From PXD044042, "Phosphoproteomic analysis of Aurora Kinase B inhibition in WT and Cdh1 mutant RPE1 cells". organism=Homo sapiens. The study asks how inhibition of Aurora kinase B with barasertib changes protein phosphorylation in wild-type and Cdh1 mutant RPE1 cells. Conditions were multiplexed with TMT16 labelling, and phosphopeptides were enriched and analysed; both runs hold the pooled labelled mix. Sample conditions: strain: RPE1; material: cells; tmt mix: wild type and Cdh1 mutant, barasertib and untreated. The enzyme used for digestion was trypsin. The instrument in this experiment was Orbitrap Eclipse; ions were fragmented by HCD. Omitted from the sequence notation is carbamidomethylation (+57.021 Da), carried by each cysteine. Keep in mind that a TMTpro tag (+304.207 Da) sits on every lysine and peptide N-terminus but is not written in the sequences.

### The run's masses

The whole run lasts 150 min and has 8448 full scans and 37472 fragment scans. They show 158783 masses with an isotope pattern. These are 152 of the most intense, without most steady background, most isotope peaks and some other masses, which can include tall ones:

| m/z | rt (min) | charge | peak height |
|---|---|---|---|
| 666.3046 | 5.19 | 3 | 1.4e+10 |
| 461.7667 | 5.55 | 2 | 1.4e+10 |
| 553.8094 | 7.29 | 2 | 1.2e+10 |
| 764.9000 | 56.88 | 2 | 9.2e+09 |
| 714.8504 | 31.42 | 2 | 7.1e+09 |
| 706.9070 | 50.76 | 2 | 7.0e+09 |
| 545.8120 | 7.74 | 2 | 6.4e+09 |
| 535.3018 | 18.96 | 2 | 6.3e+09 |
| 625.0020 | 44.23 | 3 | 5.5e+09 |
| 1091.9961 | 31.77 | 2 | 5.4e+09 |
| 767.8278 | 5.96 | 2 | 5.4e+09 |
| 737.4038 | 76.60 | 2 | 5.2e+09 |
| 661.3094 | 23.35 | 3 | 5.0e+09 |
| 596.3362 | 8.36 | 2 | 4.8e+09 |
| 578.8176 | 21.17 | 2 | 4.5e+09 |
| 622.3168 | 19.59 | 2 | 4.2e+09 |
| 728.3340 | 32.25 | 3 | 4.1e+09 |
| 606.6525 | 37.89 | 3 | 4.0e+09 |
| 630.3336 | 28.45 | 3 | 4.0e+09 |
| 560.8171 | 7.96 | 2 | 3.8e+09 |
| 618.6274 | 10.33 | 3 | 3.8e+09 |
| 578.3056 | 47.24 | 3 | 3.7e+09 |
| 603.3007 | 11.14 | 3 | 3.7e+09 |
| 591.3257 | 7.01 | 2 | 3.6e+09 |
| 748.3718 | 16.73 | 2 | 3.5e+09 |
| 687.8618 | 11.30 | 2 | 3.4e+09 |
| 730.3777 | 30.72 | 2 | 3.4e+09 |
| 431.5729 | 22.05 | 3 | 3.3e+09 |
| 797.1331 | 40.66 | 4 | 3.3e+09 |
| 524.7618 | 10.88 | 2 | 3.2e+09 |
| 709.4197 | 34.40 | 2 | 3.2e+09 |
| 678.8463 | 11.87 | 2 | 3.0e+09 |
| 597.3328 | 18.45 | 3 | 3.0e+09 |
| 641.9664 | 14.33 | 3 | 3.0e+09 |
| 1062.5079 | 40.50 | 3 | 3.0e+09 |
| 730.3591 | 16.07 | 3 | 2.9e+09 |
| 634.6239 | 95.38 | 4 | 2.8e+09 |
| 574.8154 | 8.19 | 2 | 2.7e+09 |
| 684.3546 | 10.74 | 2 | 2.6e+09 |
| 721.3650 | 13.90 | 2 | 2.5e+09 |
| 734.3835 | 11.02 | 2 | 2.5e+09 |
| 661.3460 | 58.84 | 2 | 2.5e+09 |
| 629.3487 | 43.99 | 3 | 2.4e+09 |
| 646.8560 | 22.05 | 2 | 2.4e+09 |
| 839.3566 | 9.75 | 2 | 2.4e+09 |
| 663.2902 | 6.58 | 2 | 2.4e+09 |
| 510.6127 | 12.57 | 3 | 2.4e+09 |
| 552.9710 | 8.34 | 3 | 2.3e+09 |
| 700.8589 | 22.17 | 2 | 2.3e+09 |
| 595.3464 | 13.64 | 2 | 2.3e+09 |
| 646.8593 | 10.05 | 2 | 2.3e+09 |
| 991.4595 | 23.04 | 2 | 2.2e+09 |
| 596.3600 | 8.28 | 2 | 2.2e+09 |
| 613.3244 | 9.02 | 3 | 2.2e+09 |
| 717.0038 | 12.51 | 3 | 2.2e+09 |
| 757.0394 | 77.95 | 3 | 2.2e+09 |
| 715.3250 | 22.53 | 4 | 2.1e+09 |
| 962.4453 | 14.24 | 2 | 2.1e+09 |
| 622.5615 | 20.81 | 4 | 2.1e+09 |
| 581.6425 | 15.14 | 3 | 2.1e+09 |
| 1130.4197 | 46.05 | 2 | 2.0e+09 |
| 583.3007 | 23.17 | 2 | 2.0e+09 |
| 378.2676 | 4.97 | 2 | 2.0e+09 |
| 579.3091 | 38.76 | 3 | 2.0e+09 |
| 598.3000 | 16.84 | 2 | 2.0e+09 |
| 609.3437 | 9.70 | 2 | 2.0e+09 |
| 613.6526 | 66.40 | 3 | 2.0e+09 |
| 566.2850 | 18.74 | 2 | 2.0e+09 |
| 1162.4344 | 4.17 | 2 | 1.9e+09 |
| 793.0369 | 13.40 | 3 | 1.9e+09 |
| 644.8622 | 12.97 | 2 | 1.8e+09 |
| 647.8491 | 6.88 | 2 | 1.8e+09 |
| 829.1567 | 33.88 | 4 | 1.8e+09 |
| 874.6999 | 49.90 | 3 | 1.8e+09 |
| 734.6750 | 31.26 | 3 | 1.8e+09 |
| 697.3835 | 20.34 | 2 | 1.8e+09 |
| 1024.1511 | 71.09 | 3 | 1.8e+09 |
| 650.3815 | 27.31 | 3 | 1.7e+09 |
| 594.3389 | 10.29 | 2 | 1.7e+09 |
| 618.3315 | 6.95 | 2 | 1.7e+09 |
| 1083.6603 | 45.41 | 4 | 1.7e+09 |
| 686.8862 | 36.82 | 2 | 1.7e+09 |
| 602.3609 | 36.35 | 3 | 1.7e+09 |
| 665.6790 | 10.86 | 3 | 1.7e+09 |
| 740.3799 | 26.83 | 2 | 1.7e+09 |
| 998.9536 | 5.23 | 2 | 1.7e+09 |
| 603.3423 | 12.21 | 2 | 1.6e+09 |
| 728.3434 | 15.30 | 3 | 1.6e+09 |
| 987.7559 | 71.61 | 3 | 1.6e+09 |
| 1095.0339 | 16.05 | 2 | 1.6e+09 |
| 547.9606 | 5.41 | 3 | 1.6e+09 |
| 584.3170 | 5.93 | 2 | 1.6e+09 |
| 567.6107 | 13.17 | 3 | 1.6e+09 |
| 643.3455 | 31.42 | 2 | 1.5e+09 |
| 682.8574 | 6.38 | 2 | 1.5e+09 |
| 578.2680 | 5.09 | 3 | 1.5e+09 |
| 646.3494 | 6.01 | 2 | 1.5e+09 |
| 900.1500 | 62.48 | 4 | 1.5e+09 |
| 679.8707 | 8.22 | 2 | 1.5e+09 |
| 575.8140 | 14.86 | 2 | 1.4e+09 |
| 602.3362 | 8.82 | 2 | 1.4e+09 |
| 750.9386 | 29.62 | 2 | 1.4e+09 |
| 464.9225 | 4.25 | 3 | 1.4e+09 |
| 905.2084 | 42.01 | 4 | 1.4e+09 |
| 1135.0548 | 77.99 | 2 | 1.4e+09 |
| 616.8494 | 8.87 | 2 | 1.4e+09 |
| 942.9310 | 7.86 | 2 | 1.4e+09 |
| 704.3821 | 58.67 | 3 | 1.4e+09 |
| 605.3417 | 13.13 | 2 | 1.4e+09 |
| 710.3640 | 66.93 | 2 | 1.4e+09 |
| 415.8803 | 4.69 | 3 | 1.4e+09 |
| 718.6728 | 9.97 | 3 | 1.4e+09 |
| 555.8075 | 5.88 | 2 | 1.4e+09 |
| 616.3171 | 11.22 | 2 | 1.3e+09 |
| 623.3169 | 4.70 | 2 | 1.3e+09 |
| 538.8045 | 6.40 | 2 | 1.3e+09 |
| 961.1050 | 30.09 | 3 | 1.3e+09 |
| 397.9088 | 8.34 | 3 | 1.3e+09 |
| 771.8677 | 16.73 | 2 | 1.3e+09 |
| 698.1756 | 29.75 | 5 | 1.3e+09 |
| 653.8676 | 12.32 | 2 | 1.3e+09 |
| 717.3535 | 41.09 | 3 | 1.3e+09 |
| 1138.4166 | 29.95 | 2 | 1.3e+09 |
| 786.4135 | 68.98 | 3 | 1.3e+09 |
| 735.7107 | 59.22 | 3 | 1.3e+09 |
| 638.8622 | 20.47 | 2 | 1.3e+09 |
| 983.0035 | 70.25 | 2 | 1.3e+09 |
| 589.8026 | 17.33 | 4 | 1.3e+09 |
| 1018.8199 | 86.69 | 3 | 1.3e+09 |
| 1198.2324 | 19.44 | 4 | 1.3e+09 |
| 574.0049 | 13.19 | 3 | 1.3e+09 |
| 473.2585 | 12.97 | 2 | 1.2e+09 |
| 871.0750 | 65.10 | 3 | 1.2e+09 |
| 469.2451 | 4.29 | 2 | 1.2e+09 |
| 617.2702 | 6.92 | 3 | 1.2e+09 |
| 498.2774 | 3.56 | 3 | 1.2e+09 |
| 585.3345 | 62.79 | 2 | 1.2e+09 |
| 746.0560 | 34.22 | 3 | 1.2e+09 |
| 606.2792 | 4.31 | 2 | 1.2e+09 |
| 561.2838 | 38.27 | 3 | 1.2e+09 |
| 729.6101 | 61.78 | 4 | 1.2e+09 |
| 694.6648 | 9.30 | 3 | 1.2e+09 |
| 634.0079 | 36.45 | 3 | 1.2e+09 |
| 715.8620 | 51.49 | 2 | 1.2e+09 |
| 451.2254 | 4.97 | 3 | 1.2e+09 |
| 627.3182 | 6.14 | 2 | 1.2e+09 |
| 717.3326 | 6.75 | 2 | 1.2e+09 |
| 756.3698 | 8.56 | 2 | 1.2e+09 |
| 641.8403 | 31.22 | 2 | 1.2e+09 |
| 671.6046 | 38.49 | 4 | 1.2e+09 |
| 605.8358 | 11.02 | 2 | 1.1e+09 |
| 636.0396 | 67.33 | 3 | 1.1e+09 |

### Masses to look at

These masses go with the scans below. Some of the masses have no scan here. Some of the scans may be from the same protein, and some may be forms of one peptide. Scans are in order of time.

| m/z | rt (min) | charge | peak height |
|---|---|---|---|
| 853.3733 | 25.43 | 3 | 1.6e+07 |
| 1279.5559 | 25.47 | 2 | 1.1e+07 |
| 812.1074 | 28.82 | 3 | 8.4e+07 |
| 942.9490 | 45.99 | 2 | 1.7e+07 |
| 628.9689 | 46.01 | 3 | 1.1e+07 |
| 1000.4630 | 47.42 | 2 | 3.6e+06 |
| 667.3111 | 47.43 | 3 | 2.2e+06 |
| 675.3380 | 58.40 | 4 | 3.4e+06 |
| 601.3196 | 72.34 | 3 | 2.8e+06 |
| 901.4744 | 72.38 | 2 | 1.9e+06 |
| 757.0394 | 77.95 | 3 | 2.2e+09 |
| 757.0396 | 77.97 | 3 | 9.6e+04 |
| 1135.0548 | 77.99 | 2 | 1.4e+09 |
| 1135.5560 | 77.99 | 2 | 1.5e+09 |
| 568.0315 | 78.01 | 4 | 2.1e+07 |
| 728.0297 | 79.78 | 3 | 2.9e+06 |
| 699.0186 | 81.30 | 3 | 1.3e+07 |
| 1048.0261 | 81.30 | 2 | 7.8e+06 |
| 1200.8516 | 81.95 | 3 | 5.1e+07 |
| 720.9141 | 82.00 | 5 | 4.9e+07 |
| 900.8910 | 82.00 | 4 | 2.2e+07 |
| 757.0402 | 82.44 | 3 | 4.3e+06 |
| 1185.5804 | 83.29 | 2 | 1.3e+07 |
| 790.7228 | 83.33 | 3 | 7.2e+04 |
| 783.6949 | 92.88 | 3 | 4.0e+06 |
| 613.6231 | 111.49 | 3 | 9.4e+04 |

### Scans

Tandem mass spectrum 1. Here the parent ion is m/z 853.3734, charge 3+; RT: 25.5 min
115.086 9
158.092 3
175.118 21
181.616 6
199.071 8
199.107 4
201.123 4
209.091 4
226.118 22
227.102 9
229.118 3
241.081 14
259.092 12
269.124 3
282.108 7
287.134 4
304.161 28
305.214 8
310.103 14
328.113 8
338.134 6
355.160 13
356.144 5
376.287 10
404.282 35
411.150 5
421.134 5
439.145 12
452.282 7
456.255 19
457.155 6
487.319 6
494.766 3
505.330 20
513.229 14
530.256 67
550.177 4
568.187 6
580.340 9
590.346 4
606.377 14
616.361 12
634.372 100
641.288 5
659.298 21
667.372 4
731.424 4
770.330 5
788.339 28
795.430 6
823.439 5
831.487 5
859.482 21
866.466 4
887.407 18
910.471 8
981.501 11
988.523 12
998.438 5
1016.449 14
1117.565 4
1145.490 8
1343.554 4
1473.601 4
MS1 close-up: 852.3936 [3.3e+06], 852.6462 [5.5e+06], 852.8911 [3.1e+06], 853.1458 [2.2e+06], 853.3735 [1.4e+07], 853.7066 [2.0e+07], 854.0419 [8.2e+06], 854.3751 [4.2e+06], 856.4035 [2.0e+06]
Annotated peaks:
- 175.118: y(1) +R
- 304.161: y(2) +E
- 530.256: y(4) +PE
- 659.298: y(5) +E
- 788.339: y(6) +E
- 887.407: y(7) +V
- 1016.449: y(8) +E
- 1145.490: y(9) +E
- 404.282: b(1) +V
- 505.330: b(2) +T
- 634.372: b(3) +E
- 731.424: b(4) +P
- 859.482: b(5) +Q
- 988.523: b(6) +E
- 1117.565: b(7) +E
- 158.092: y(1)-NH3
- 287.134: y(2)-NH3
- 513.229: y(4)-NH3
- 641.288: y(5)-H2O
- 770.330: y(6)-H2O
- 998.438: y(8)-H2O
- 1343.554: y(11)-H3PO4
- 487.319: b(2)-H2O
- 616.361: b(3)-H2O
- 376.287: a(1)
- 606.377: a(3)
- 831.487: a(5)
- 199.107: int. EP-CO
- 201.123: int. EV-CO
- 209.091: int. EP-H2O
- 226.118: int. PQ
- 227.102: int. EP
- 229.118: int. EV
- 241.081: int. EE-H2O
- 259.092: int. EE
- 338.134: int. EEP-H2O
- 355.160: int. EPQ
- 356.144: int. EEP
- 305.214: whole tag
Best hit: VTEPQEES[+79.9663]EEEVEEPEER
Confidence: near certain
From: Ras GTPase-activating protein-binding protein 1 (G3BP1, Q13283)

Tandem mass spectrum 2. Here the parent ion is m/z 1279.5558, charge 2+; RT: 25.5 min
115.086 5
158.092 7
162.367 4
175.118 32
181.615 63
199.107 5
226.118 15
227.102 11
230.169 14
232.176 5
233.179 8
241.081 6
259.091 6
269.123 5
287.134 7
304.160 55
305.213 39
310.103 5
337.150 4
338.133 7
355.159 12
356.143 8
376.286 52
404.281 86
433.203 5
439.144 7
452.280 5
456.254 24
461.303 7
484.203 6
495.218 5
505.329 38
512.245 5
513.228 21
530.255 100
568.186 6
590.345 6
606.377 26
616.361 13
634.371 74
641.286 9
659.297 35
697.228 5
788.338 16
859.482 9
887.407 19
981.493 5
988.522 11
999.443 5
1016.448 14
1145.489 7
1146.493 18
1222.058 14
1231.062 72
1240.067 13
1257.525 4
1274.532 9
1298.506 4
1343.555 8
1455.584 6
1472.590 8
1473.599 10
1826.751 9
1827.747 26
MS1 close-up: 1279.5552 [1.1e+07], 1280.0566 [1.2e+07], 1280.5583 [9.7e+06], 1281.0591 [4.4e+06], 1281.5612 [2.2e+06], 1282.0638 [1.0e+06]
Same neutral mass as scan 1, in a different charge state and at about the same time. Recurring here: scan 1's y(1), y(2), y(4), y(5), y(6), y(7), y(8) and y(9).
Annotated peaks:
- 175.118: y(1) +R
- 304.160: y(2) +E
- 433.203: y(3) +E
- 530.255: y(4) +P
- 659.297: y(5) +E
- 788.338: y(6) +E
- 887.407: y(7) +V
- 1016.448: y(8) +E
- 1145.489: y(9) +E
- 1274.532: y(10) +E
- 404.281: b(1) +V
- 505.329: b(2) +T
- 634.371: b(3) +E
- 859.482: b(5) +PQ
- 988.522: b(6) +E
- 158.092: y(1)-NH3
- 287.134: y(2)-NH3
- 512.245: y(4)-H2O
- 513.228: y(4)-NH3
- 641.286: y(5)-H2O
- 1343.555: y(11)-H3PO4
- 1472.590: y(12)-H3PO4
- 1826.751: y(15)-H3PO4
- 616.361: b(3)-H2O
- 376.286: a(1)
- 606.377: a(3)
- 199.107: int. EP-CO
- 226.118: int. PQ
- 227.102: int. EP
- 241.081: int. EE-H2O
- 259.091: int. EE
- 337.150: int. EPQ-H2O
- 338.133: int. EEP-H2O
- 355.159: int. EPQ
- 356.143: int. EEP
- 484.203: int. EPQE
- 305.213: whole tag
- 1473.599: y(12)-H3PO4 isotope
Best hit: VTEPQEES[+79.9663]EEEVEEPEER
Confidence: near certain
From: Ras GTPase-activating protein-binding protein 1 (G3BP1, Q13283)

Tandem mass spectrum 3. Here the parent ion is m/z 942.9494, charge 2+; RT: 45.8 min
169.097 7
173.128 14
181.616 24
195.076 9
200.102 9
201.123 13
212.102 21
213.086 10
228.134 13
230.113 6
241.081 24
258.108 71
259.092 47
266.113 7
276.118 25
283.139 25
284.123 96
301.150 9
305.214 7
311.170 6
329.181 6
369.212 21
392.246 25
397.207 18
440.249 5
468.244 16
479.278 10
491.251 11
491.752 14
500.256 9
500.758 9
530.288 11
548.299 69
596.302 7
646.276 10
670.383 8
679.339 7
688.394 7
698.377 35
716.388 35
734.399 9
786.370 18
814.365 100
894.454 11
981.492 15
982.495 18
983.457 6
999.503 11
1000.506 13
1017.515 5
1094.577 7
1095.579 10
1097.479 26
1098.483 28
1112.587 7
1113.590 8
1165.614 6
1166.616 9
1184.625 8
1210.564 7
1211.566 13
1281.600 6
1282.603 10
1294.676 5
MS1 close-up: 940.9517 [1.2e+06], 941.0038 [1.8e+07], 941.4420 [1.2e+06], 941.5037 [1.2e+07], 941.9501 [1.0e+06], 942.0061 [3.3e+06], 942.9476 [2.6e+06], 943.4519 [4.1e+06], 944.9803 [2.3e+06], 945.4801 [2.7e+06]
Annotated peaks:
- 276.118: y(2) +QE
- 392.246: b(1) +S
- 479.278: b(2) +S
- 646.276: b(3) +S[+79.9663]
- 814.365: b(5) +PA
- 1097.479: b(8) +PAD
- 1210.564: b(9) +I
- 1281.600: b(10) +A
- 258.108: y(2)-H2O
- 259.092: y(2)-NH3
- 548.299: b(3)-H3PO4
- 716.388: b(5)-H3PO4
- 999.503: b(8)-H3PO4
- 1112.587: b(9)-H3PO4
- 786.370: a(5)
- 283.139: int. AQT-H2O
- 284.123: int. PAD
- 301.150: int. AQT
- 311.170: int. QTV-H2O
- 329.181: int. QTV
- 397.207: int. PADI
- 468.244: int. PADIA
- 596.302: int. PADIAQ
- 305.214: whole tag
- 1000.506: b(8)-H3PO4 isotope
- 1098.483: b(8) isotope
- 1113.590: b(9)-H3PO4 isotope
Best hit: SSS[+79.9663]PAPADIAQTVQE
Confidence: near certain
From: Ras GTPase-activating protein-binding protein 1 (G3BP1, Q13283)

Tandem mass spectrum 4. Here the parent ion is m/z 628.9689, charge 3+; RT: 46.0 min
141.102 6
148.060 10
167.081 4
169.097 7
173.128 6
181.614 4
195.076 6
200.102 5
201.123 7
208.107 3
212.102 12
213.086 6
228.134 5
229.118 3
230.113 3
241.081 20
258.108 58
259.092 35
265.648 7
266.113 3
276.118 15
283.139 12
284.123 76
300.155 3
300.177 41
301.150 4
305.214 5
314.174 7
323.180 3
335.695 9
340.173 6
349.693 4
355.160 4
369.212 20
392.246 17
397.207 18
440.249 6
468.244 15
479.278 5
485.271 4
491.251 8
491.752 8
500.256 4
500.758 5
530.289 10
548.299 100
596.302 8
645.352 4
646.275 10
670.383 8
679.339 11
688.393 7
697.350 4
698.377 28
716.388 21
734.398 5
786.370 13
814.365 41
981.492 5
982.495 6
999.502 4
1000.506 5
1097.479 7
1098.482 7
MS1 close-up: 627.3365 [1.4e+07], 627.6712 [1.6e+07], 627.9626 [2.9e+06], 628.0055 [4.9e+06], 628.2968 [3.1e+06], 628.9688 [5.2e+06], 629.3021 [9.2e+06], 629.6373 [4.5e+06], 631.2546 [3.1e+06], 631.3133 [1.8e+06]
Same neutral mass as scan 3, in a different charge state and at about the same time. Recurring here: that scan's b(1), b(2), b(3), b(5), b(8) and y(2).
Annotated peaks:
- 148.060: y(1) +E
- 276.118: y(2) +Q
- 392.246: b(1) +S
- 479.278: b(2) +S
- 646.275: b(3) +S[+79.9663]
- 814.365: b(5) +PA
- 1097.479: b(8) +PAD
- 258.108: y(2)-H2O
- 259.092: y(2)-NH3
- 548.299: b(3)-H3PO4
- 645.352: b(4)-H3PO4
- 716.388: b(5)-H3PO4
- 999.502: b(8)-H3PO4
- 786.370: a(5)
- 596.302: p-H3PO4+++
- 141.102: int. PA-CO
- 169.097: int. PA
- 173.128: int. TV-CO
- 200.102: int. AQ
- 201.123: int. TV
- 212.102: int. QT-H2O
- 228.134: int. VQ
- 229.118: int. DI
- 230.113: int. QT
- 283.139: int. AQT-H2O
- 284.123: int. PAD
- 300.155: int. ADI
- 301.150: int. AQT
- 355.160: int. APAD
- 397.207: int. PADI
- 468.244: int. PADIA
- 305.214: whole tag
- 1000.506: b(8)-H3PO4 isotope
- 1098.482: b(8) isotope
Best hit: SSS[+79.9663]PAPADIAQTVQE
Confidence: near certain
From: Ras GTPase-activating protein-binding protein 1 (G3BP1, Q13283)

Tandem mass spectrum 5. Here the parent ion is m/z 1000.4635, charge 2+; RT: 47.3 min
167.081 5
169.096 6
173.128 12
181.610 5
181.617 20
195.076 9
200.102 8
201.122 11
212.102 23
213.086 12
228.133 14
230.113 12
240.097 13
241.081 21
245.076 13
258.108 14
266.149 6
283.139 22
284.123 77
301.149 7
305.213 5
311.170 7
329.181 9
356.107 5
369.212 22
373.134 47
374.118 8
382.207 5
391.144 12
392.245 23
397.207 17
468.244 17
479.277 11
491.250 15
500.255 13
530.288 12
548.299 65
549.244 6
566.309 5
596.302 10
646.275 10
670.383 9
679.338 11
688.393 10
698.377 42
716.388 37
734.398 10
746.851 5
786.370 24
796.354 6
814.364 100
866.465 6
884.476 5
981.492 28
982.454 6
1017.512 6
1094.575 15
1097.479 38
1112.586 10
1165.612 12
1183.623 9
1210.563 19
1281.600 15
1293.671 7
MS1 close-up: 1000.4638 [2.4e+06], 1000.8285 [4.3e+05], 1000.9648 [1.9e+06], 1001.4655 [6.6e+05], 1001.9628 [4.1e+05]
Relative to scan 4, the neutral mass is about 115.03 Da heavier. Shared peaks include that scan's b(1), b(2), b(3), b(5) and b(8). Shifted by that mass: that scan's y(2) to 391.144 (y(3) here).
Annotated peaks:
- 391.144: y(3) +QED
- 392.245: b(1) +S
- 479.277: b(2) +S
- 646.275: b(3) +S[+79.9663]
- 814.364: b(5) +PA
- 982.454: b(7) +PA
- 1097.479: b(8) +D
- 1210.563: b(9) +I
- 1281.600: b(10) +A
- 245.076: y(2)-H2O
- 373.134: y(3)-H2O
- 374.118: y(3)-NH3
- 548.299: b(3)-H3PO4
- 716.388: b(5)-H3PO4
- 796.354: b(5)-H2O
- 884.476: b(7)-H3PO4
- 1112.586: b(9)-H3PO4
- 1183.623: b(10)-H3PO4
- 786.370: a(5)
- 169.096: int. PA
- 173.128: int. TV-CO
- 200.102: int. AQ
- 201.122: int. TV
- 212.102: int. QT-H2O
- 228.133: int. VQ
- 230.113: int. QT
- 240.097: int. QE-H2O
- 258.108: int. QE
- 266.149: int. PAP
- 283.139: int. AQT-H2O
- 284.123: int. PAD
- 301.149: int. AQT
- 311.170: int. QTV-H2O
- 329.181: int. QTV
- 397.207: int. PADI
- 468.244: int. PADIA
- 596.302: int. PADIAQ
- 305.213: whole tag
Best hit: SSS[+79.9663]PAPADIAQTVQED
Confidence: near certain
From: Ras GTPase-activating protein-binding protein 1 (G3BP1, Q13283)

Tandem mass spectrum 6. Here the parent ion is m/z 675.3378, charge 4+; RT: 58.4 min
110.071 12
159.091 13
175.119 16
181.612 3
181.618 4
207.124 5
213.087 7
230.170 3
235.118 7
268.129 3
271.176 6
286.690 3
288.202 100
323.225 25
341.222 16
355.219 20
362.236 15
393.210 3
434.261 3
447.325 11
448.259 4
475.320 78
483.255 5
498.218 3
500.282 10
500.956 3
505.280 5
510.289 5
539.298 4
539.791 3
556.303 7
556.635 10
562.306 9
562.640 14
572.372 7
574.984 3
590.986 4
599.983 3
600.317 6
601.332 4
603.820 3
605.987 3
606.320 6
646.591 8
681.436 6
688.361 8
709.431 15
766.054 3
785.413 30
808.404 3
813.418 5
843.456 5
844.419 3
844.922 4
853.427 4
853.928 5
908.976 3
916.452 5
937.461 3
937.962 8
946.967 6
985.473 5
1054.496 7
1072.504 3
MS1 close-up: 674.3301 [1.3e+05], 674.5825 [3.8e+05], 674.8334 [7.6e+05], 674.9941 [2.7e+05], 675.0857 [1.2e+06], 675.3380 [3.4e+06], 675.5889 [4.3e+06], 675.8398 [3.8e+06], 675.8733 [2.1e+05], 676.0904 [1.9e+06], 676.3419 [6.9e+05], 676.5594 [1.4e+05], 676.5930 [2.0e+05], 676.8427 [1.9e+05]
Annotated peaks: none made
Best hit: no confident match

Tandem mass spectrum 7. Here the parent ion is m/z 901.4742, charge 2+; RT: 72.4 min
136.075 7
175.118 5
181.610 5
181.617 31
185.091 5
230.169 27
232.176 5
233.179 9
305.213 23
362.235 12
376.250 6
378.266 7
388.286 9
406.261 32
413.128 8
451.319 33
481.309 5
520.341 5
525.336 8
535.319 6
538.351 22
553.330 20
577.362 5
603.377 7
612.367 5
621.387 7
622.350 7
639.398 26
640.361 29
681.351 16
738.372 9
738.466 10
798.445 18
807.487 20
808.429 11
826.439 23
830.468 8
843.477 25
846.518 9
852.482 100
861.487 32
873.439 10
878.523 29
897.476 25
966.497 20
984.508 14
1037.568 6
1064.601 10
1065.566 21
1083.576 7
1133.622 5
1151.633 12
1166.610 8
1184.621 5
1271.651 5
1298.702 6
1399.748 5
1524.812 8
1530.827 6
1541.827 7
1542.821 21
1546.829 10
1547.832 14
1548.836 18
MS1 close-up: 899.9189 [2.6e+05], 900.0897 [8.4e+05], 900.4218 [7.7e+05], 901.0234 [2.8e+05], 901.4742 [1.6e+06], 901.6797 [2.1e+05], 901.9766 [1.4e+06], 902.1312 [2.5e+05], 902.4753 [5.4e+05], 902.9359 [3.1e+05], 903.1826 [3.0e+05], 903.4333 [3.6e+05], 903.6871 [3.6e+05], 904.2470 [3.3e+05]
Annotated peaks:
- 451.319: y(1) +K
- 538.351: y(2) +S
- 639.398: y(3) +T
- 738.466: y(4) +V
- 406.261: b(1) +T
- 553.330: b(2) +F
- 640.361: b(3) +S
- 826.439: b(4) +W
- 897.476: b(5) +A
- 520.341: y(2)-H2O
- 621.387: y(3)-H2O
- 807.487: y(5)-H3PO4
- 878.523: y(6)-H3PO4
- 1064.601: y(7)-H3PO4
- 1151.633: y(8)-H3PO4
- 1298.702: y(9)-H3PO4
- 535.319: b(2)-H2O
- 622.350: b(3)-H2O
- 808.429: b(4)-H2O
- 966.497: b(6)-H3PO4
- 1065.566: b(7)-H3PO4
- 1166.610: b(8)-H3PO4
- 378.266: a(1)
- 525.336: a(2)
- 612.367: a(3)
- 798.445: a(4)
- 852.482: p-H3PO4++
- 305.213: whole tag
Best hit: TFSWAS[+79.9663]VTSK
Confidence: likely
Alternatives: TFSWASVT[+79.9663]SK (long shot); TFSWASVTS[+79.9663]K (long shot)
From: Ras GTPase-activating protein-binding protein 1 (G3BP1, Q13283)

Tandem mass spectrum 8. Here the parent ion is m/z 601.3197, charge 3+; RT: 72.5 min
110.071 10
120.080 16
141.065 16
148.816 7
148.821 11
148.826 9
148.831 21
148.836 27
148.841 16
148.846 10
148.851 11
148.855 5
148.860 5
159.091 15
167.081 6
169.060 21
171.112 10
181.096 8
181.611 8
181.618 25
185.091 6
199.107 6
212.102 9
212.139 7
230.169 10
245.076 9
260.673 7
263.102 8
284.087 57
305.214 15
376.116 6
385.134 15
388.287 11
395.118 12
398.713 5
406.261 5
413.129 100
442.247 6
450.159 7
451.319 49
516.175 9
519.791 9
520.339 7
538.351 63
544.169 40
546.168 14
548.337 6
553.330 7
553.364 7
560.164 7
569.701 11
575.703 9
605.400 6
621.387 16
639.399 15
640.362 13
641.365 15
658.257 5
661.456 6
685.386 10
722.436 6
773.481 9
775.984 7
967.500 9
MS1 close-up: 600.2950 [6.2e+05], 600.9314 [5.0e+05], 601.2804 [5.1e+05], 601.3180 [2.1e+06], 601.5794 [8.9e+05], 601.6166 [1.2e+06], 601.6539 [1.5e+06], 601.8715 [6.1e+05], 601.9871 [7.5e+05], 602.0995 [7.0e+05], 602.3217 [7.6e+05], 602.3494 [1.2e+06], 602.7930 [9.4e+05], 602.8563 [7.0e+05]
Annotated peaks:
- 451.319: y(1) +K
- 538.351: y(2) +S
- 639.399: y(3) +T
- 406.261: b(1) +T
- 553.330: b(2) +F
- 640.362: b(3) +S
- 520.339: y(2)-H2O
- 260.673: y(2)-H2O++
- 621.387: y(3)-H2O
- 120.080: imm. F
- 159.091: imm. W
- 305.214: whole tag
Best hit: TFSWAS[+79.9663]VTSK
Confidence: very likely
From: Ras GTPase-activating protein-binding protein 1 (G3BP1, Q13283)

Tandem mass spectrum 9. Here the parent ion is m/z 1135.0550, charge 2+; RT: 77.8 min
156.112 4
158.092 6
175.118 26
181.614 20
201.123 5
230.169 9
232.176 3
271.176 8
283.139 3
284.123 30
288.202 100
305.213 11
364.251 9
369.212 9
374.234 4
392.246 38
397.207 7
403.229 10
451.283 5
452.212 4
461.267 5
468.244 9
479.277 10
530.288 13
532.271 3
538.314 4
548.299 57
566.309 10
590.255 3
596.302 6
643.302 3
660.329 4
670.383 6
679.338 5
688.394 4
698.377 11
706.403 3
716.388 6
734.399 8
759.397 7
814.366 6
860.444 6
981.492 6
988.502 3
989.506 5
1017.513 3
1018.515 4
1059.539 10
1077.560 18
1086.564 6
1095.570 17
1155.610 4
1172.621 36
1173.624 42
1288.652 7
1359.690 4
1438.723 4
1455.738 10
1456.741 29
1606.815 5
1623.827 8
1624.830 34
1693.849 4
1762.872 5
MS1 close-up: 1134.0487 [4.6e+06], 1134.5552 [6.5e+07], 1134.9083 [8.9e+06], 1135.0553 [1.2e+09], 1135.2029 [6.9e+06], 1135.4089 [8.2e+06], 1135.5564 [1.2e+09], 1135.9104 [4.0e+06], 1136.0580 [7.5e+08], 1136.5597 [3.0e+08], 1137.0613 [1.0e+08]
Compared with scan 5, the neutral mass is about 269.18 Da heavier. Recurring here: scan 5's b(1), b(2) and b(5). Shifted by that mass: that scan's y(3) to 660.329 (y(5) here).
Annotated peaks:
- 175.118: y(1) +R
- 288.202: y(2) +L
- 403.229: y(3) +D
- 532.271: y(4) +E
- 660.329: y(5) +Q
- 759.397: y(6) +V
- 860.444: y(7) +T
- 988.502: y(8) +Q
- 1059.539: y(9) +A
- 1172.621: y(10) +I
- 1455.738: y(13) +PAD
- 1623.827: y(15) +PA
- 392.246: b(1) +S
- 479.277: b(2) +S
- 814.366: b(5) +S[+79.9663]PA
- 158.092: y(1)-NH3
- 271.176: y(2)-NH3
- 643.302: y(5)-NH3
- 1438.723: y(13)-NH3
- 1606.815: y(15)-NH3
- 461.267: b(2)-H2O
- 548.299: b(3)-H3PO4
- 716.388: b(5)-H3PO4
- 364.251: a(1)
- 451.283: a(2)
- 201.123: int. TV
- 284.123: int. PAD
- 397.207: int. PADI
- 452.212: int. PAPAD
- 468.244: int. PADIA
- 596.302: int. PADIAQ
- 305.213: whole tag
- 1173.624: y(10) isotope
Best hit: SSS[+79.9663]PAPADIAQTVQEDLR
Confidence: near certain
From: Ras GTPase-activating protein-binding protein 1 (G3BP1, Q13283)

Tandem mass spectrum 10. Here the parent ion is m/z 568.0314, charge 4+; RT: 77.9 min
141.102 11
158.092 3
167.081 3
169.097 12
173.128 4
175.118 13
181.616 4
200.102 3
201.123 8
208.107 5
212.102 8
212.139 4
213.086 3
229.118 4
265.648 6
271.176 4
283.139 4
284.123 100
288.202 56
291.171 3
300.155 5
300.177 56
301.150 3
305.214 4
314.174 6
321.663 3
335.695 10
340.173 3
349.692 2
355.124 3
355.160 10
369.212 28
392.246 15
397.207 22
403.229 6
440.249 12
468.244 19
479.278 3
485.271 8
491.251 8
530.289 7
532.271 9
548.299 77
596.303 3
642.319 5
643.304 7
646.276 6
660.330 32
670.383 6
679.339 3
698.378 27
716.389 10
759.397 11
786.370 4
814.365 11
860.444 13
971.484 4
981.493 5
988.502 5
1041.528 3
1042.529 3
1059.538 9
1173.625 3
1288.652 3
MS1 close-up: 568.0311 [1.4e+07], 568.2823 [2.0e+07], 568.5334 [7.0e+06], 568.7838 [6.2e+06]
Same neutral mass as scan 9, in a different charge state and at about the same time. The peaks in common include that scan's y(2), y(3), y(4), y(5), y(6), y(7), y(8) and y(9).
Annotated peaks:
- 175.118: y(1) +R
- 288.202: y(2) +L
- 403.229: y(3) +D
- 532.271: y(4) +E
- 660.330: y(5) +Q
- 759.397: y(6) +V
- 860.444: y(7) +T
- 988.502: y(8) +Q
- 1059.538: y(9) +A
- 392.246: b(1) +S
- 479.278: b(2) +S
- 646.276: b(3) +S[+79.9663]
- 814.365: b(5) +PA
- 158.092: y(1)-NH3
- 271.176: y(2)-NH3
- 642.319: y(5)-H2O
- 643.304: y(5)-NH3
- 321.663: y(5)-H2O++
- 971.484: y(8)-NH3
- 1041.528: y(9)-H2O
- 548.299: b(3)-H3PO4
- 716.389: b(5)-H3PO4
- 786.370: a(5)
- 141.102: int. PA-CO
- 169.097: int. PA
- 173.128: int. TV-CO
- 200.102: int. AQ
- 201.123: int. TV
- 229.118: int. DI
- 283.139: int. AQT-H2O
- 284.123: int. PAD
- 300.155: int. ADI
- 301.150: int. AQT
- 355.160: int. APAD
- 397.207: int. PADI
- 468.244: int. PADIA
- 596.303: int. PADIAQ
- 305.214: whole tag
- 1042.529: y(9)-H2O isotope
Best hit: SSS[+79.9663]PAPADIAQTVQEDLR
Confidence: very likely
From: Ras GTPase-activating protein-binding protein 1 (G3BP1, Q13283)

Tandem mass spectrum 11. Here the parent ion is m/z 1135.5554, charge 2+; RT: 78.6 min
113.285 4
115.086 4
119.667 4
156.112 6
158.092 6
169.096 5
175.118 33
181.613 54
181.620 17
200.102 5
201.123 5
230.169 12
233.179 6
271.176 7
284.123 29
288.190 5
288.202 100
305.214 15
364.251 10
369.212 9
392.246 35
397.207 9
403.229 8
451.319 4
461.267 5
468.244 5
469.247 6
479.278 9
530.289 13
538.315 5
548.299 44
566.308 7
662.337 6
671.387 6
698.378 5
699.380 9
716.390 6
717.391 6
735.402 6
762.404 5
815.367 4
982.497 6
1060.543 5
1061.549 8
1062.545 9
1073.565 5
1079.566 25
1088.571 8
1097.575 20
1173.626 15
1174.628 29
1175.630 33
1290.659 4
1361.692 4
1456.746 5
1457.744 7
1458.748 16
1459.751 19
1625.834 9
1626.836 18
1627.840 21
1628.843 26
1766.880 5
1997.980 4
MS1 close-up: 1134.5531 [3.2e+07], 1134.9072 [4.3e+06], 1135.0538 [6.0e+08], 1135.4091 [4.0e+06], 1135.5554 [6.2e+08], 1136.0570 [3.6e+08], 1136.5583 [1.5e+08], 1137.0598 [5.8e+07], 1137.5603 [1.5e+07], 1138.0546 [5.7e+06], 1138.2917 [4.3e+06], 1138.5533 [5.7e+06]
Annotated peaks:
- 175.118: y(1) +R
- 288.202: y(2) +L
- 403.229: y(3) +D
- 392.246: b(1) +S
- 479.278: b(2) +S
- 158.092: y(1)-NH3
- 271.176: y(2)-NH3
- 461.267: b(2)-H2O
- 548.299: b(3)-H3PO4
- 716.390: b(5)-H3PO4
- 364.251: a(1)
- 284.123: int. PAD
- 397.207: int. PADI
- 468.244: int. PADIA
- 305.214: whole tag
- 717.391: b(5)-H3PO4 isotope
Best hit: SSS[+79.9663]PAPADIAQTVQEDLR as its M+1 isotope
Confidence: likely
Alternatives: SSSPAPADIAQT[+79.9663]VQEDLR as its M+1 isotope (long shot)
From: Ras GTPase-activating protein-binding protein 1 (G3BP1, Q13283), if the peptide is right

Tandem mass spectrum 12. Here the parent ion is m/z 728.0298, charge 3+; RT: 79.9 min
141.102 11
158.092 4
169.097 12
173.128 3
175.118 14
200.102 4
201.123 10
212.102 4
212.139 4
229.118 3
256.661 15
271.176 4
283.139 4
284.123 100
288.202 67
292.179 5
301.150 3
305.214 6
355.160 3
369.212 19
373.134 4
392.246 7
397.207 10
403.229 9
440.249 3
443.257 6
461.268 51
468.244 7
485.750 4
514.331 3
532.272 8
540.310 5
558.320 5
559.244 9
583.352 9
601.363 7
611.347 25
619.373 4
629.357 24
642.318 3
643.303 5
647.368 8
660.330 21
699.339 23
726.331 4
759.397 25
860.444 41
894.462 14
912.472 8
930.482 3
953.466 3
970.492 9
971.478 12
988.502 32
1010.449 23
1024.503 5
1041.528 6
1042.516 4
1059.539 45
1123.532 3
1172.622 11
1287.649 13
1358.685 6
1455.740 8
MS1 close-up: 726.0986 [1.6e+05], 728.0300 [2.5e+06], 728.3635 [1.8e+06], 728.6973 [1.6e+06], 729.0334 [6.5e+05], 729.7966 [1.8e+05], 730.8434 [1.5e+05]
Compared with scan 9, this peptide measures about 87.03 Da lighter. Shared peaks include that scan's y(4), y(5), y(6), y(7), y(8), y(9), y(10) and y(13).
Annotated peaks:
- 175.118: y(1) +R
- 288.202: y(2) +L
- 403.229: y(3) +D
- 532.272: y(4) +E
- 660.330: y(5) +Q
- 759.397: y(6) +V
- 860.444: y(7) +T
- 988.502: y(8) +Q
- 1059.539: y(9) +A
- 1172.622: y(10) +I
- 1287.649: y(11) +D
- 1358.685: y(12) +A
- 1455.740: y(13) +P
- 392.246: b(1) +S
- 559.244: b(2) +S[+79.9663]
- 1010.449: b(7)
- 1123.532: b(8) +I
- 158.092: y(1)-NH3
- 271.176: y(2)-NH3
- 642.318: y(5)-H2O
- 643.303: y(5)-NH3
- 970.492: y(8)-H2O
- 971.478: y(8)-NH3
- 485.750: y(8)-H2O++
- 1041.528: y(9)-H2O
- 1042.516: y(9)-NH3
- 461.268: b(2)-H3PO4
- 558.320: b(3)-H3PO4
- 629.357: b(4)-H3PO4
- 912.472: b(7)-H3PO4
- 141.102: int. PA-CO
- 169.097: int. PA
- 173.128: int. TV-CO
- 200.102: int. AQ
- 201.123: int. TV
- 229.118: int. DI
- 283.139: int. AQT-H2O
- 284.123: int. PAD
- 301.150: int. AQT
- 355.160: int. APAD
- 373.134: int. QED
- 397.207: int. PADI
- 468.244: int. PADIA
- 305.214: whole tag
Best hit: SS[+79.9663]PAPADIAQTVQEDLR
Confidence: near certain
From: Ras GTPase-activating protein-binding protein 1 (G3BP1, Q13283)

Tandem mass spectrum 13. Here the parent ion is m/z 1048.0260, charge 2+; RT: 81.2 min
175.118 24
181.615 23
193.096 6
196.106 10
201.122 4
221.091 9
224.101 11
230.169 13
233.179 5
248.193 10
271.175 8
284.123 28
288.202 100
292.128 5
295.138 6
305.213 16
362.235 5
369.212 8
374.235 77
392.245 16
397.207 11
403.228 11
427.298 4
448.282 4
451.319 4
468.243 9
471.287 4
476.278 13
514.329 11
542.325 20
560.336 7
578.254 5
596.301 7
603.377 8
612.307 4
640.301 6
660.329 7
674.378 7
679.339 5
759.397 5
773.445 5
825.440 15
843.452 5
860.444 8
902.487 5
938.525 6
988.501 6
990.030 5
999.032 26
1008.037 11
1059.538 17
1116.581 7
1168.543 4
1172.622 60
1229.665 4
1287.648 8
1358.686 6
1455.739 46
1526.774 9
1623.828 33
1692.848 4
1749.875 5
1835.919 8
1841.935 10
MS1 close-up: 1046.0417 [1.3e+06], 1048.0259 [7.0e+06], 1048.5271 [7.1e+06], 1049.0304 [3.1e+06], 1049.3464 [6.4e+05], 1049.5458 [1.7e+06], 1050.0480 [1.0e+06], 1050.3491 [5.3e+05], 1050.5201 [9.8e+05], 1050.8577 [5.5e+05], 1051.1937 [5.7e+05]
Against scan 12, the neutral mass is about 87.03 Da lighter. Recurring here: scan 12's y(6), y(7), y(8), y(9), y(10), y(11), y(12) and y(13).
Annotated peaks:
- 175.118: y(1) +R
- 288.202: y(2) +L
- 403.228: y(3) +D
- 660.329: y(5) +QE
- 759.397: y(6) +V
- 860.444: y(7) +T
- 988.501: y(8) +Q
- 1059.538: y(9) +A
- 1172.622: y(10) +I
- 1287.648: y(11) +D
- 1358.686: y(12) +A
- 1455.739: y(13) +P
- 1526.774: y(14) +A
- 1623.828: y(15) +P
- 640.301: b(3) +S[+79.9663]PA
- 271.175: y(2)-NH3
- 471.287: b(2)-H3PO4
- 542.325: b(3)-H3PO4
- 825.440: b(6)-H3PO4
- 938.525: b(7)-H3PO4
- 612.307: a(3)
- 999.032: p-H3PO4++
- 201.122: int. TV
- 284.123: int. PAD
- 397.207: int. PADI
- 468.243: int. PADIA
- 596.301: int. PADIAQ
- 305.213: whole tag
Best hit: S[+79.9663]PAPADIAQTVQEDLR
Confidence: near certain
From: Ras GTPase-activating protein-binding protein 1 (G3BP1, Q13283)

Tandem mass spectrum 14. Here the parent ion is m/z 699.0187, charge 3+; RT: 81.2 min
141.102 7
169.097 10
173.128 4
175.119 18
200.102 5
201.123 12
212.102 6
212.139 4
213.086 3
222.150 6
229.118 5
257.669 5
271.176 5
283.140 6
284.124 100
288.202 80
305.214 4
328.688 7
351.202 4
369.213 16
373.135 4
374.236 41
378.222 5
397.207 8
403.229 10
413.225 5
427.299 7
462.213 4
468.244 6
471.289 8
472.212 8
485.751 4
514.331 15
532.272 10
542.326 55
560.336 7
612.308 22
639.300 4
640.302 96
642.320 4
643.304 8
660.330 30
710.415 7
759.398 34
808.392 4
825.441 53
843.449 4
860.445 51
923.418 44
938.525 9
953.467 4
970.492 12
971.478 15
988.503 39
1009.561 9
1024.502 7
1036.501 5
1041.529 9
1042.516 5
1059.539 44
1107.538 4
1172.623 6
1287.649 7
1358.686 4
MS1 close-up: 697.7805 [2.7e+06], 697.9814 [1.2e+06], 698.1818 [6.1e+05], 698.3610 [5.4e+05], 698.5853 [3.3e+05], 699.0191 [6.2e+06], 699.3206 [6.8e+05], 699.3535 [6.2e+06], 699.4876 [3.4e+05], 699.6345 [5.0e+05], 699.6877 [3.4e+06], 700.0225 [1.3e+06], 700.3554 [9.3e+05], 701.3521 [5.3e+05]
The same neutral mass as scan 13, at another charge and at about the same time. The peaks in common include scan 13's y(5), y(6), y(7), y(8), y(9), y(10), y(11) and y(12).
Annotated peaks:
- 175.119: y(1) +R
- 288.202: y(2) +L
- 403.229: y(3) +D
- 532.272: y(4) +E
- 660.330: y(5) +Q
- 759.398: y(6) +V
- 860.445: y(7) +T
- 988.503: y(8) +Q
- 1059.539: y(9) +A
- 1172.623: y(10) +I
- 1287.649: y(11) +D
- 1358.686: y(12) +A
- 472.212: b(1) +S[+79.9663]
- 640.302: b(3) +PA
- 808.392: b(5) +PA
- 923.418: b(6) +D
- 1036.501: b(7) +I
- 1107.538: b(8) +A
- 271.176: y(2)-NH3
- 642.320: y(5)-H2O
- 643.304: y(5)-NH3
- 970.492: y(8)-H2O
- 971.478: y(8)-NH3
- 485.751: y(8)-H2O++
- 1041.529: y(9)-H2O
- 1042.516: y(9)-NH3
- 471.289: b(2)-H3PO4
- 542.326: b(3)-H3PO4
- 710.415: b(5)-H3PO4
- 825.441: b(6)-H3PO4
- 938.525: b(7)-H3PO4
- 1009.561: b(8)-H3PO4
- 612.308: a(3)
- 141.102: int. PA-CO
- 169.097: int. PA
- 173.128: int. TV-CO
- 200.102: int. AQ
- 201.123: int. TV
- 229.118: int. DI
- 284.124: int. PAD
- 373.135: int. QED
- 397.207: int. PADI
- 468.244: int. PADIA
- 305.214: whole tag
Best hit: S[+79.9663]PAPADIAQTVQEDLR
Confidence: near certain
From: Ras GTPase-activating protein-binding protein 1 (G3BP1, Q13283)

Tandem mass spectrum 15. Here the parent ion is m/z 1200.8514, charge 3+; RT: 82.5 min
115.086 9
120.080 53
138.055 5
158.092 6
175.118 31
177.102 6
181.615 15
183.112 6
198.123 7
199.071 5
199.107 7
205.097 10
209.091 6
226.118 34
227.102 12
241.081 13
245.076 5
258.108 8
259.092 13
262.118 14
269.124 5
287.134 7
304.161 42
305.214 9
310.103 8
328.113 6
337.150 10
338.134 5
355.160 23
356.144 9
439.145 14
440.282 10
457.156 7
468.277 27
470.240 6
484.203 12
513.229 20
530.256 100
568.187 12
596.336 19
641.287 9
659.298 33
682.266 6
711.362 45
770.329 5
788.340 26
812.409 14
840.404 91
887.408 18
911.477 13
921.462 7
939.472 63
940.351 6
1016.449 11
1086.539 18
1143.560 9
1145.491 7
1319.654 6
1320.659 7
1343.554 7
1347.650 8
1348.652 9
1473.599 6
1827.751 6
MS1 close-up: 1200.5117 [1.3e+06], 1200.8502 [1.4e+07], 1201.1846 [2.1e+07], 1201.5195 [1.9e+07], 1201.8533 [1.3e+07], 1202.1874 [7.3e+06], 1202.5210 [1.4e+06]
Compared with scan 1, this peptide measures about 1042.43 Da heavier. Recurring here: that scan's y(1), y(2), y(4), y(5), y(6), y(7), y(8) and y(9).
Annotated peaks:
- 175.118: y(1) +R
- 304.161: y(2) +E
- 530.256: y(4) +PE
- 659.298: y(5) +E
- 788.340: y(6) +E
- 887.408: y(7) +V
- 1016.449: y(8) +E
- 1145.491: y(9) +E
- 468.277: b(1) +Y
- 596.336: b(2) +Q
- 711.362: b(3) +D
- 840.404: b(4) +E
- 939.472: b(5) +V
- 1086.539: b(6) +F
- 1143.560: b(7) +G
- 1347.650: b(9) +GF
- 158.092: y(1)-NH3
- 287.134: y(2)-NH3
- 513.229: y(4)-NH3
- 641.287: y(5)-H2O
- 770.329: y(6)-H2O
- 1343.554: y(11)-H3PO4
- 921.462: b(5)-H2O
- 440.282: a(1)
- 812.409: a(4)
- 911.477: a(5)
- 1319.654: a(9)
- 177.102: int. FG-CO
- 198.123: int. PQ-CO
- 199.107: int. EP-CO
- 205.097: int. FG
- 209.091: int. EP-H2O
- 226.118: int. PQ
- 227.102: int. EP
- 241.081: int. EE-H2O
- 245.076: int. DE
- 258.108: int. QE
- 259.092: int. EE
- 262.118: int. FGG
- 337.150: int. EPQ-H2O
- 338.134: int. EEP-H2O
- 355.160: int. EPQ
- 356.144: int. EEP
- 484.203: int. EPQE
- 120.080: imm. F
- 305.214: whole tag
- 1320.659: a(9) isotope
- 1348.652: b(9) isotope
Best hit: YQDEVFGGFVTEPQEES[+79.9663]EEEVEEPEER
Confidence: very likely
Alternatives: YQDEVFGGFVT[+79.9663]EPQEESEEEVEEPEER (long shot)
From: Ras GTPase-activating protein-binding protein 1 (G3BP1, Q13283)

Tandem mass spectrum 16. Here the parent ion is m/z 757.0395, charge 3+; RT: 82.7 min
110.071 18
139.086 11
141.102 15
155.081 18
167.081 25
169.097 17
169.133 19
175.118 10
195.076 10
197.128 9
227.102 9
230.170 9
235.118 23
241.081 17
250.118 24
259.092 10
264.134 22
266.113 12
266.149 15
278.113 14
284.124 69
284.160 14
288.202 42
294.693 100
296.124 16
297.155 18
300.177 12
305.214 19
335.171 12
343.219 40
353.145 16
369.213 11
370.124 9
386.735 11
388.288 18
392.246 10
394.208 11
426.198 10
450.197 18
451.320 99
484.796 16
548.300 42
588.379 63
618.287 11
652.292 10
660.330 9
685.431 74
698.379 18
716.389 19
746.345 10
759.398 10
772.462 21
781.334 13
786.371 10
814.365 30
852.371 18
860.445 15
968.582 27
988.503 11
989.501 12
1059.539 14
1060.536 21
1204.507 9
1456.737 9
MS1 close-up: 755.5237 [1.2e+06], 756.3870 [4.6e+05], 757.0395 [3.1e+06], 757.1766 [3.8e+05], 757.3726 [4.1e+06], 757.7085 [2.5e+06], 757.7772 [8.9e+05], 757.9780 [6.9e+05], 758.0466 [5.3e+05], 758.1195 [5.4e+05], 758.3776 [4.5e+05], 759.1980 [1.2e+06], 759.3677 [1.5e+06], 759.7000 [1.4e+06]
The same neutral mass as scan 10, at another charge, but 5 min later. The peaks in common include that scan's b(5), y(1), y(2), y(5), y(6), y(7), y(8) and y(9).
Annotated peaks:
- 175.118: y(1) +R
- 288.202: y(2) +L
- 660.330: y(5) +QED
- 759.398: y(6) +V
- 860.445: y(7) +T
- 988.503: y(8) +Q
- 1059.539: y(9) +A
- 392.246: b(1) +S
- 814.365: b(5)
- 548.300: b(3)-H3PO4
- 716.389: b(5)-H3PO4
- 786.371: a(5)
- 305.214: whole tag
- 989.501: y(8) isotope
Best hit: SSS[+79.9663]PAPADIAQTVQEDLR
Confidence: likely
Alternatives: SS[+79.9663]SPAPADIAQTVQEDLR (long shot)
From: Ras GTPase-activating protein-binding protein 1 (G3BP1, Q13283)

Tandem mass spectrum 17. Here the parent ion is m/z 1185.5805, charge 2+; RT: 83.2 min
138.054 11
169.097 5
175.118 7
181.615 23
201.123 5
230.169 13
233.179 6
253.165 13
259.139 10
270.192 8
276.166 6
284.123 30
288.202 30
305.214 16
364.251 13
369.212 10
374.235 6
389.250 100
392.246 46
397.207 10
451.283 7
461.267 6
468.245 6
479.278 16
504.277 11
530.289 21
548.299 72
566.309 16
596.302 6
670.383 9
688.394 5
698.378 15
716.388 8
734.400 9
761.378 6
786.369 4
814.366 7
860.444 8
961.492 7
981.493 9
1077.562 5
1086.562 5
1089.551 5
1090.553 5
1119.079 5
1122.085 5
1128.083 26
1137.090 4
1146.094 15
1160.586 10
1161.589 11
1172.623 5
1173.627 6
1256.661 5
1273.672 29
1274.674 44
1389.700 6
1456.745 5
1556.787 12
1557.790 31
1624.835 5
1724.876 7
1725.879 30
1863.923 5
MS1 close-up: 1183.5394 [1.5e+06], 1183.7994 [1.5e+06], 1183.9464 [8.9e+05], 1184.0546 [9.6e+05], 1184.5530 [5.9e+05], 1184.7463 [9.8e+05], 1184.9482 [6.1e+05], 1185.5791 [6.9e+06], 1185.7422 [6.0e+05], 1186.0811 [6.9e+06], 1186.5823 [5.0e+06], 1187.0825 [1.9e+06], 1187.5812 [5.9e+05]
Against scan 10, the neutral mass is about 101.05 Da heavier. Recurring here: scan 10's b(1), b(2) and b(5). Shifted by that mass: scan 10's y(1) to 276.166 (y(2) here), y(2) to 389.250 (y(3) here), y(3) to 504.277 (y(4) here), y(5) to 761.378 (y(6) here), y(6) to 860.444 (y(7) here).
Annotated peaks:
- 276.166: y(2) +RT
- 389.250: y(3) +L
- 504.277: y(4) +D
- 761.378: y(6) +QE
- 860.444: y(7) +V
- 961.492: y(8) +T
- 1089.551: y(9) +Q
- 1160.586: y(10) +A
- 1273.672: y(11) +I
- 1556.787: y(14) +PAD
- 1724.876: y(16) +PA
- 392.246: b(1) +S
- 479.278: b(2) +S
- 814.366: b(5) +S[+79.9663]PA
- 259.139: y(2)-NH3
- 461.267: b(2)-H2O
- 548.299: b(3)-H3PO4
- 716.388: b(5)-H3PO4
- 364.251: a(1)
- 451.283: a(2)
- 786.369: a(5)
- 169.097: int. PA
- 201.123: int. TV
- 270.192: int. LR
- 284.123: int. PAD
- 397.207: int. PADI
- 468.245: int. PADIA
- 596.302: int. PADIAQ
- 305.214: whole tag
- 1090.553: y(9) isotope
- 1161.589: y(10) isotope
- 1274.674: y(11) isotope
Best hit: SSS[+79.9663]PAPADIAQTVQEDLRT
Confidence: near certain
From: Ras GTPase-activating protein-binding protein 1 (G3BP1, Q13283)

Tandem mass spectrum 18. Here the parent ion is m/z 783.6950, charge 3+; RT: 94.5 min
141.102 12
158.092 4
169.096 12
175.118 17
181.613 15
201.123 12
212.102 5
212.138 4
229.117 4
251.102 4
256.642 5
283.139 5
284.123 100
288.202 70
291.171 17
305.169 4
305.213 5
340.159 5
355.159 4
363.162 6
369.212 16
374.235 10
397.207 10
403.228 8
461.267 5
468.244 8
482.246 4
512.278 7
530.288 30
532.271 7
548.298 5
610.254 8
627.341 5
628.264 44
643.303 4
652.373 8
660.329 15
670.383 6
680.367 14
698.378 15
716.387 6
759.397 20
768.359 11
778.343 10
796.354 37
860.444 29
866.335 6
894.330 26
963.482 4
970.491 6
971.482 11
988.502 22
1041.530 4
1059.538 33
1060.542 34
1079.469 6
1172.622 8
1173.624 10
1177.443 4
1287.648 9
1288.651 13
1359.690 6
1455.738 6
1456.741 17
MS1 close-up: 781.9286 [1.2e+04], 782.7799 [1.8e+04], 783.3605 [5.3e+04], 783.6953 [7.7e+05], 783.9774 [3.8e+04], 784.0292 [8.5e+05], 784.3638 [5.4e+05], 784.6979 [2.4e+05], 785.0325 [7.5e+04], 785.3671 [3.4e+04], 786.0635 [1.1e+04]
Relative to scan 10, this peptide measures about 79.97 Da heavier. Recurring here: that scan's y(2), y(3), y(4), y(5), y(6), y(7), y(8) and y(9). Shifted by that mass: scan 10's b(5) to 894.330.
Annotated peaks:
- 175.118: y(1) +R
- 288.202: y(2) +L
- 403.228: y(3) +D
- 532.271: y(4) +E
- 660.329: y(5) +Q
- 759.397: y(6) +V
- 860.444: y(7) +T
- 988.502: y(8) +Q
- 1059.538: y(9) +A
- 1172.622: y(10) +I
- 1287.648: y(11) +D
- 1455.738: y(13) +PA
- 894.330: b(5)
- 1177.443: b(8) +PAD
- 158.092: y(1)-NH3
- 643.303: y(5)-NH3
- 970.491: y(8)-H2O
- 971.482: y(8)-NH3
- 1041.530: y(9)-H2O
- 461.267: b(2)-H3PO4
- 628.264: b(3)-H3PO4
- 796.354: b(5)-H3PO4
- 1079.469: b(8)-H3PO4
- 866.335: a(5)
- 141.102: int. PA-CO
- 169.096: int. PA
- 201.123: int. TV
- 229.117: int. DI
- 284.123: int. PAD
- 355.159: int. APAD
- 397.207: int. PADI
- 468.244: int. PADIA
- 305.213: whole tag
- 1060.542: y(9) isotope
- 1173.624: y(10) isotope
- 1288.651: y(11) isotope
Best hit: S[+79.9663]SS[+79.9663]PAPADIAQTVQEDLR
Confidence: toss-up
Alternatives: SS[+79.9663]S[+79.9663]PAPADIAQTVQEDLR (long shot)
From: Ras GTPase-activating protein-binding protein 1 (G3BP1, Q13283)

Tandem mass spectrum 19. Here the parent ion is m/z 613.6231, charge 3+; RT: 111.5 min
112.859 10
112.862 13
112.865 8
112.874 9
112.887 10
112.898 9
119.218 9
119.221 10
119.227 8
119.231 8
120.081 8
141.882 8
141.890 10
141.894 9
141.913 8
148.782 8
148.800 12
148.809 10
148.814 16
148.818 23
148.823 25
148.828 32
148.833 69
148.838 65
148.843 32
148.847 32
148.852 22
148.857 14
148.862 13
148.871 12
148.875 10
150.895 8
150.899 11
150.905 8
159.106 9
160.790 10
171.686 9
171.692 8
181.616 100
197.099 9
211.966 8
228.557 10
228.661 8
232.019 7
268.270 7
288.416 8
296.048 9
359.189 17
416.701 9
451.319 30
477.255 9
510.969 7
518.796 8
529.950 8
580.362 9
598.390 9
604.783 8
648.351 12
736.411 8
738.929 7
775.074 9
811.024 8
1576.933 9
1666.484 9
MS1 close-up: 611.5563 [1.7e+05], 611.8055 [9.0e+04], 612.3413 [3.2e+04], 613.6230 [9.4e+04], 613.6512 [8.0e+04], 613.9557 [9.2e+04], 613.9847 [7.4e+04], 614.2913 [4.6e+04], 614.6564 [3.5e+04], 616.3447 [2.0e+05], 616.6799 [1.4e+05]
Annotated peaks: none made
Best hit: unidentified

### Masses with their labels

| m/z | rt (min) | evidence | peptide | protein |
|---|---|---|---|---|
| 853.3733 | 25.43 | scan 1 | VTEPQEES[+79.9663]EEEVEEPEER | G3BP1 |
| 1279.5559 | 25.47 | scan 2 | VTEPQEES[+79.9663]EEEVEEPEER | G3BP1 |
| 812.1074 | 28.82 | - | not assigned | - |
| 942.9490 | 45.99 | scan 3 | SSS[+79.9663]PAPADIAQTVQE | G3BP1 |
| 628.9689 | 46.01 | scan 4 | SSS[+79.9663]PAPADIAQTVQE | G3BP1 |
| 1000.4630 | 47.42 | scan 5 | SSS[+79.9663]PAPADIAQTVQED | G3BP1 |
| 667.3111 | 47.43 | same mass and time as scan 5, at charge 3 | SSS[+79.9663]PAPADIAQTVQED | G3BP1 |
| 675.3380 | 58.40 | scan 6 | not assigned | - |
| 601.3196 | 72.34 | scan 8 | TFSWAS[+79.9663]VTSK | G3BP1 |
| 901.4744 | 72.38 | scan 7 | TFSWAS[+79.9663]VTSK (site uncertain) | G3BP1 |
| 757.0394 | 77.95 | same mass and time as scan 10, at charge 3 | SSS[+79.9663]PAPADIAQTVQEDLR | G3BP1 |
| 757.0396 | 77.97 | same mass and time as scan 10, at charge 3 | SSS[+79.9663]PAPADIAQTVQEDLR | G3BP1 |
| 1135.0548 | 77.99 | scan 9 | SSS[+79.9663]PAPADIAQTVQEDLR | G3BP1 |
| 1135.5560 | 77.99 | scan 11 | SSS[+79.9663]PAPADIAQTVQEDLR as its M+1 isotope (uncertain) | G3BP1, if the peptide is right |
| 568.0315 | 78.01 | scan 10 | SSS[+79.9663]PAPADIAQTVQEDLR | G3BP1 |
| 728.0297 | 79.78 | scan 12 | SS[+79.9663]PAPADIAQTVQEDLR | G3BP1 |
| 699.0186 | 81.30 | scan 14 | S[+79.9663]PAPADIAQTVQEDLR | G3BP1 |
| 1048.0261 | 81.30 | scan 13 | S[+79.9663]PAPADIAQTVQEDLR | G3BP1 |
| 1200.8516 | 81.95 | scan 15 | YQDEVFGGFVTEPQEES[+79.9663]EEEVEEPEER (site uncertain) | G3BP1 |
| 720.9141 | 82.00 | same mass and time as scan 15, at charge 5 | YQDEVFGGFVTEPQEES[+79.9663]EEEVEEPEER (site uncertain) | G3BP1 |
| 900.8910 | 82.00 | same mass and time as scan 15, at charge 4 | YQDEVFGGFVTEPQEES[+79.9663]EEEVEEPEER (site uncertain) | G3BP1 |
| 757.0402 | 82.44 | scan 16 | SSS[+79.9663]PAPADIAQTVQEDLR (site uncertain) | G3BP1 |
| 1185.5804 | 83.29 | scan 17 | SSS[+79.9663]PAPADIAQTVQEDLRT | G3BP1 |
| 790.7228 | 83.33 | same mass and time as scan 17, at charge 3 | SSS[+79.9663]PAPADIAQTVQEDLRT | G3BP1 |
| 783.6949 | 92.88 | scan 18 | S[+79.9663]SS[+79.9663]PAPADIAQTVQEDLR (site uncertain) | G3BP1 |
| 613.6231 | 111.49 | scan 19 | not assigned | - |

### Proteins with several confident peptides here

- Scans 1, 2, 3, 4, 5, 7, 8, 9, 10, 12, 13, 14, 15, 16, 17 and 18: 9 peptides of Ras GTPase-activating protein-binding protein 1 (G3BP1, Q13283). These scans cover residues 133-159 and 230-257 of its 466 residues. Scan 11 may belong here too.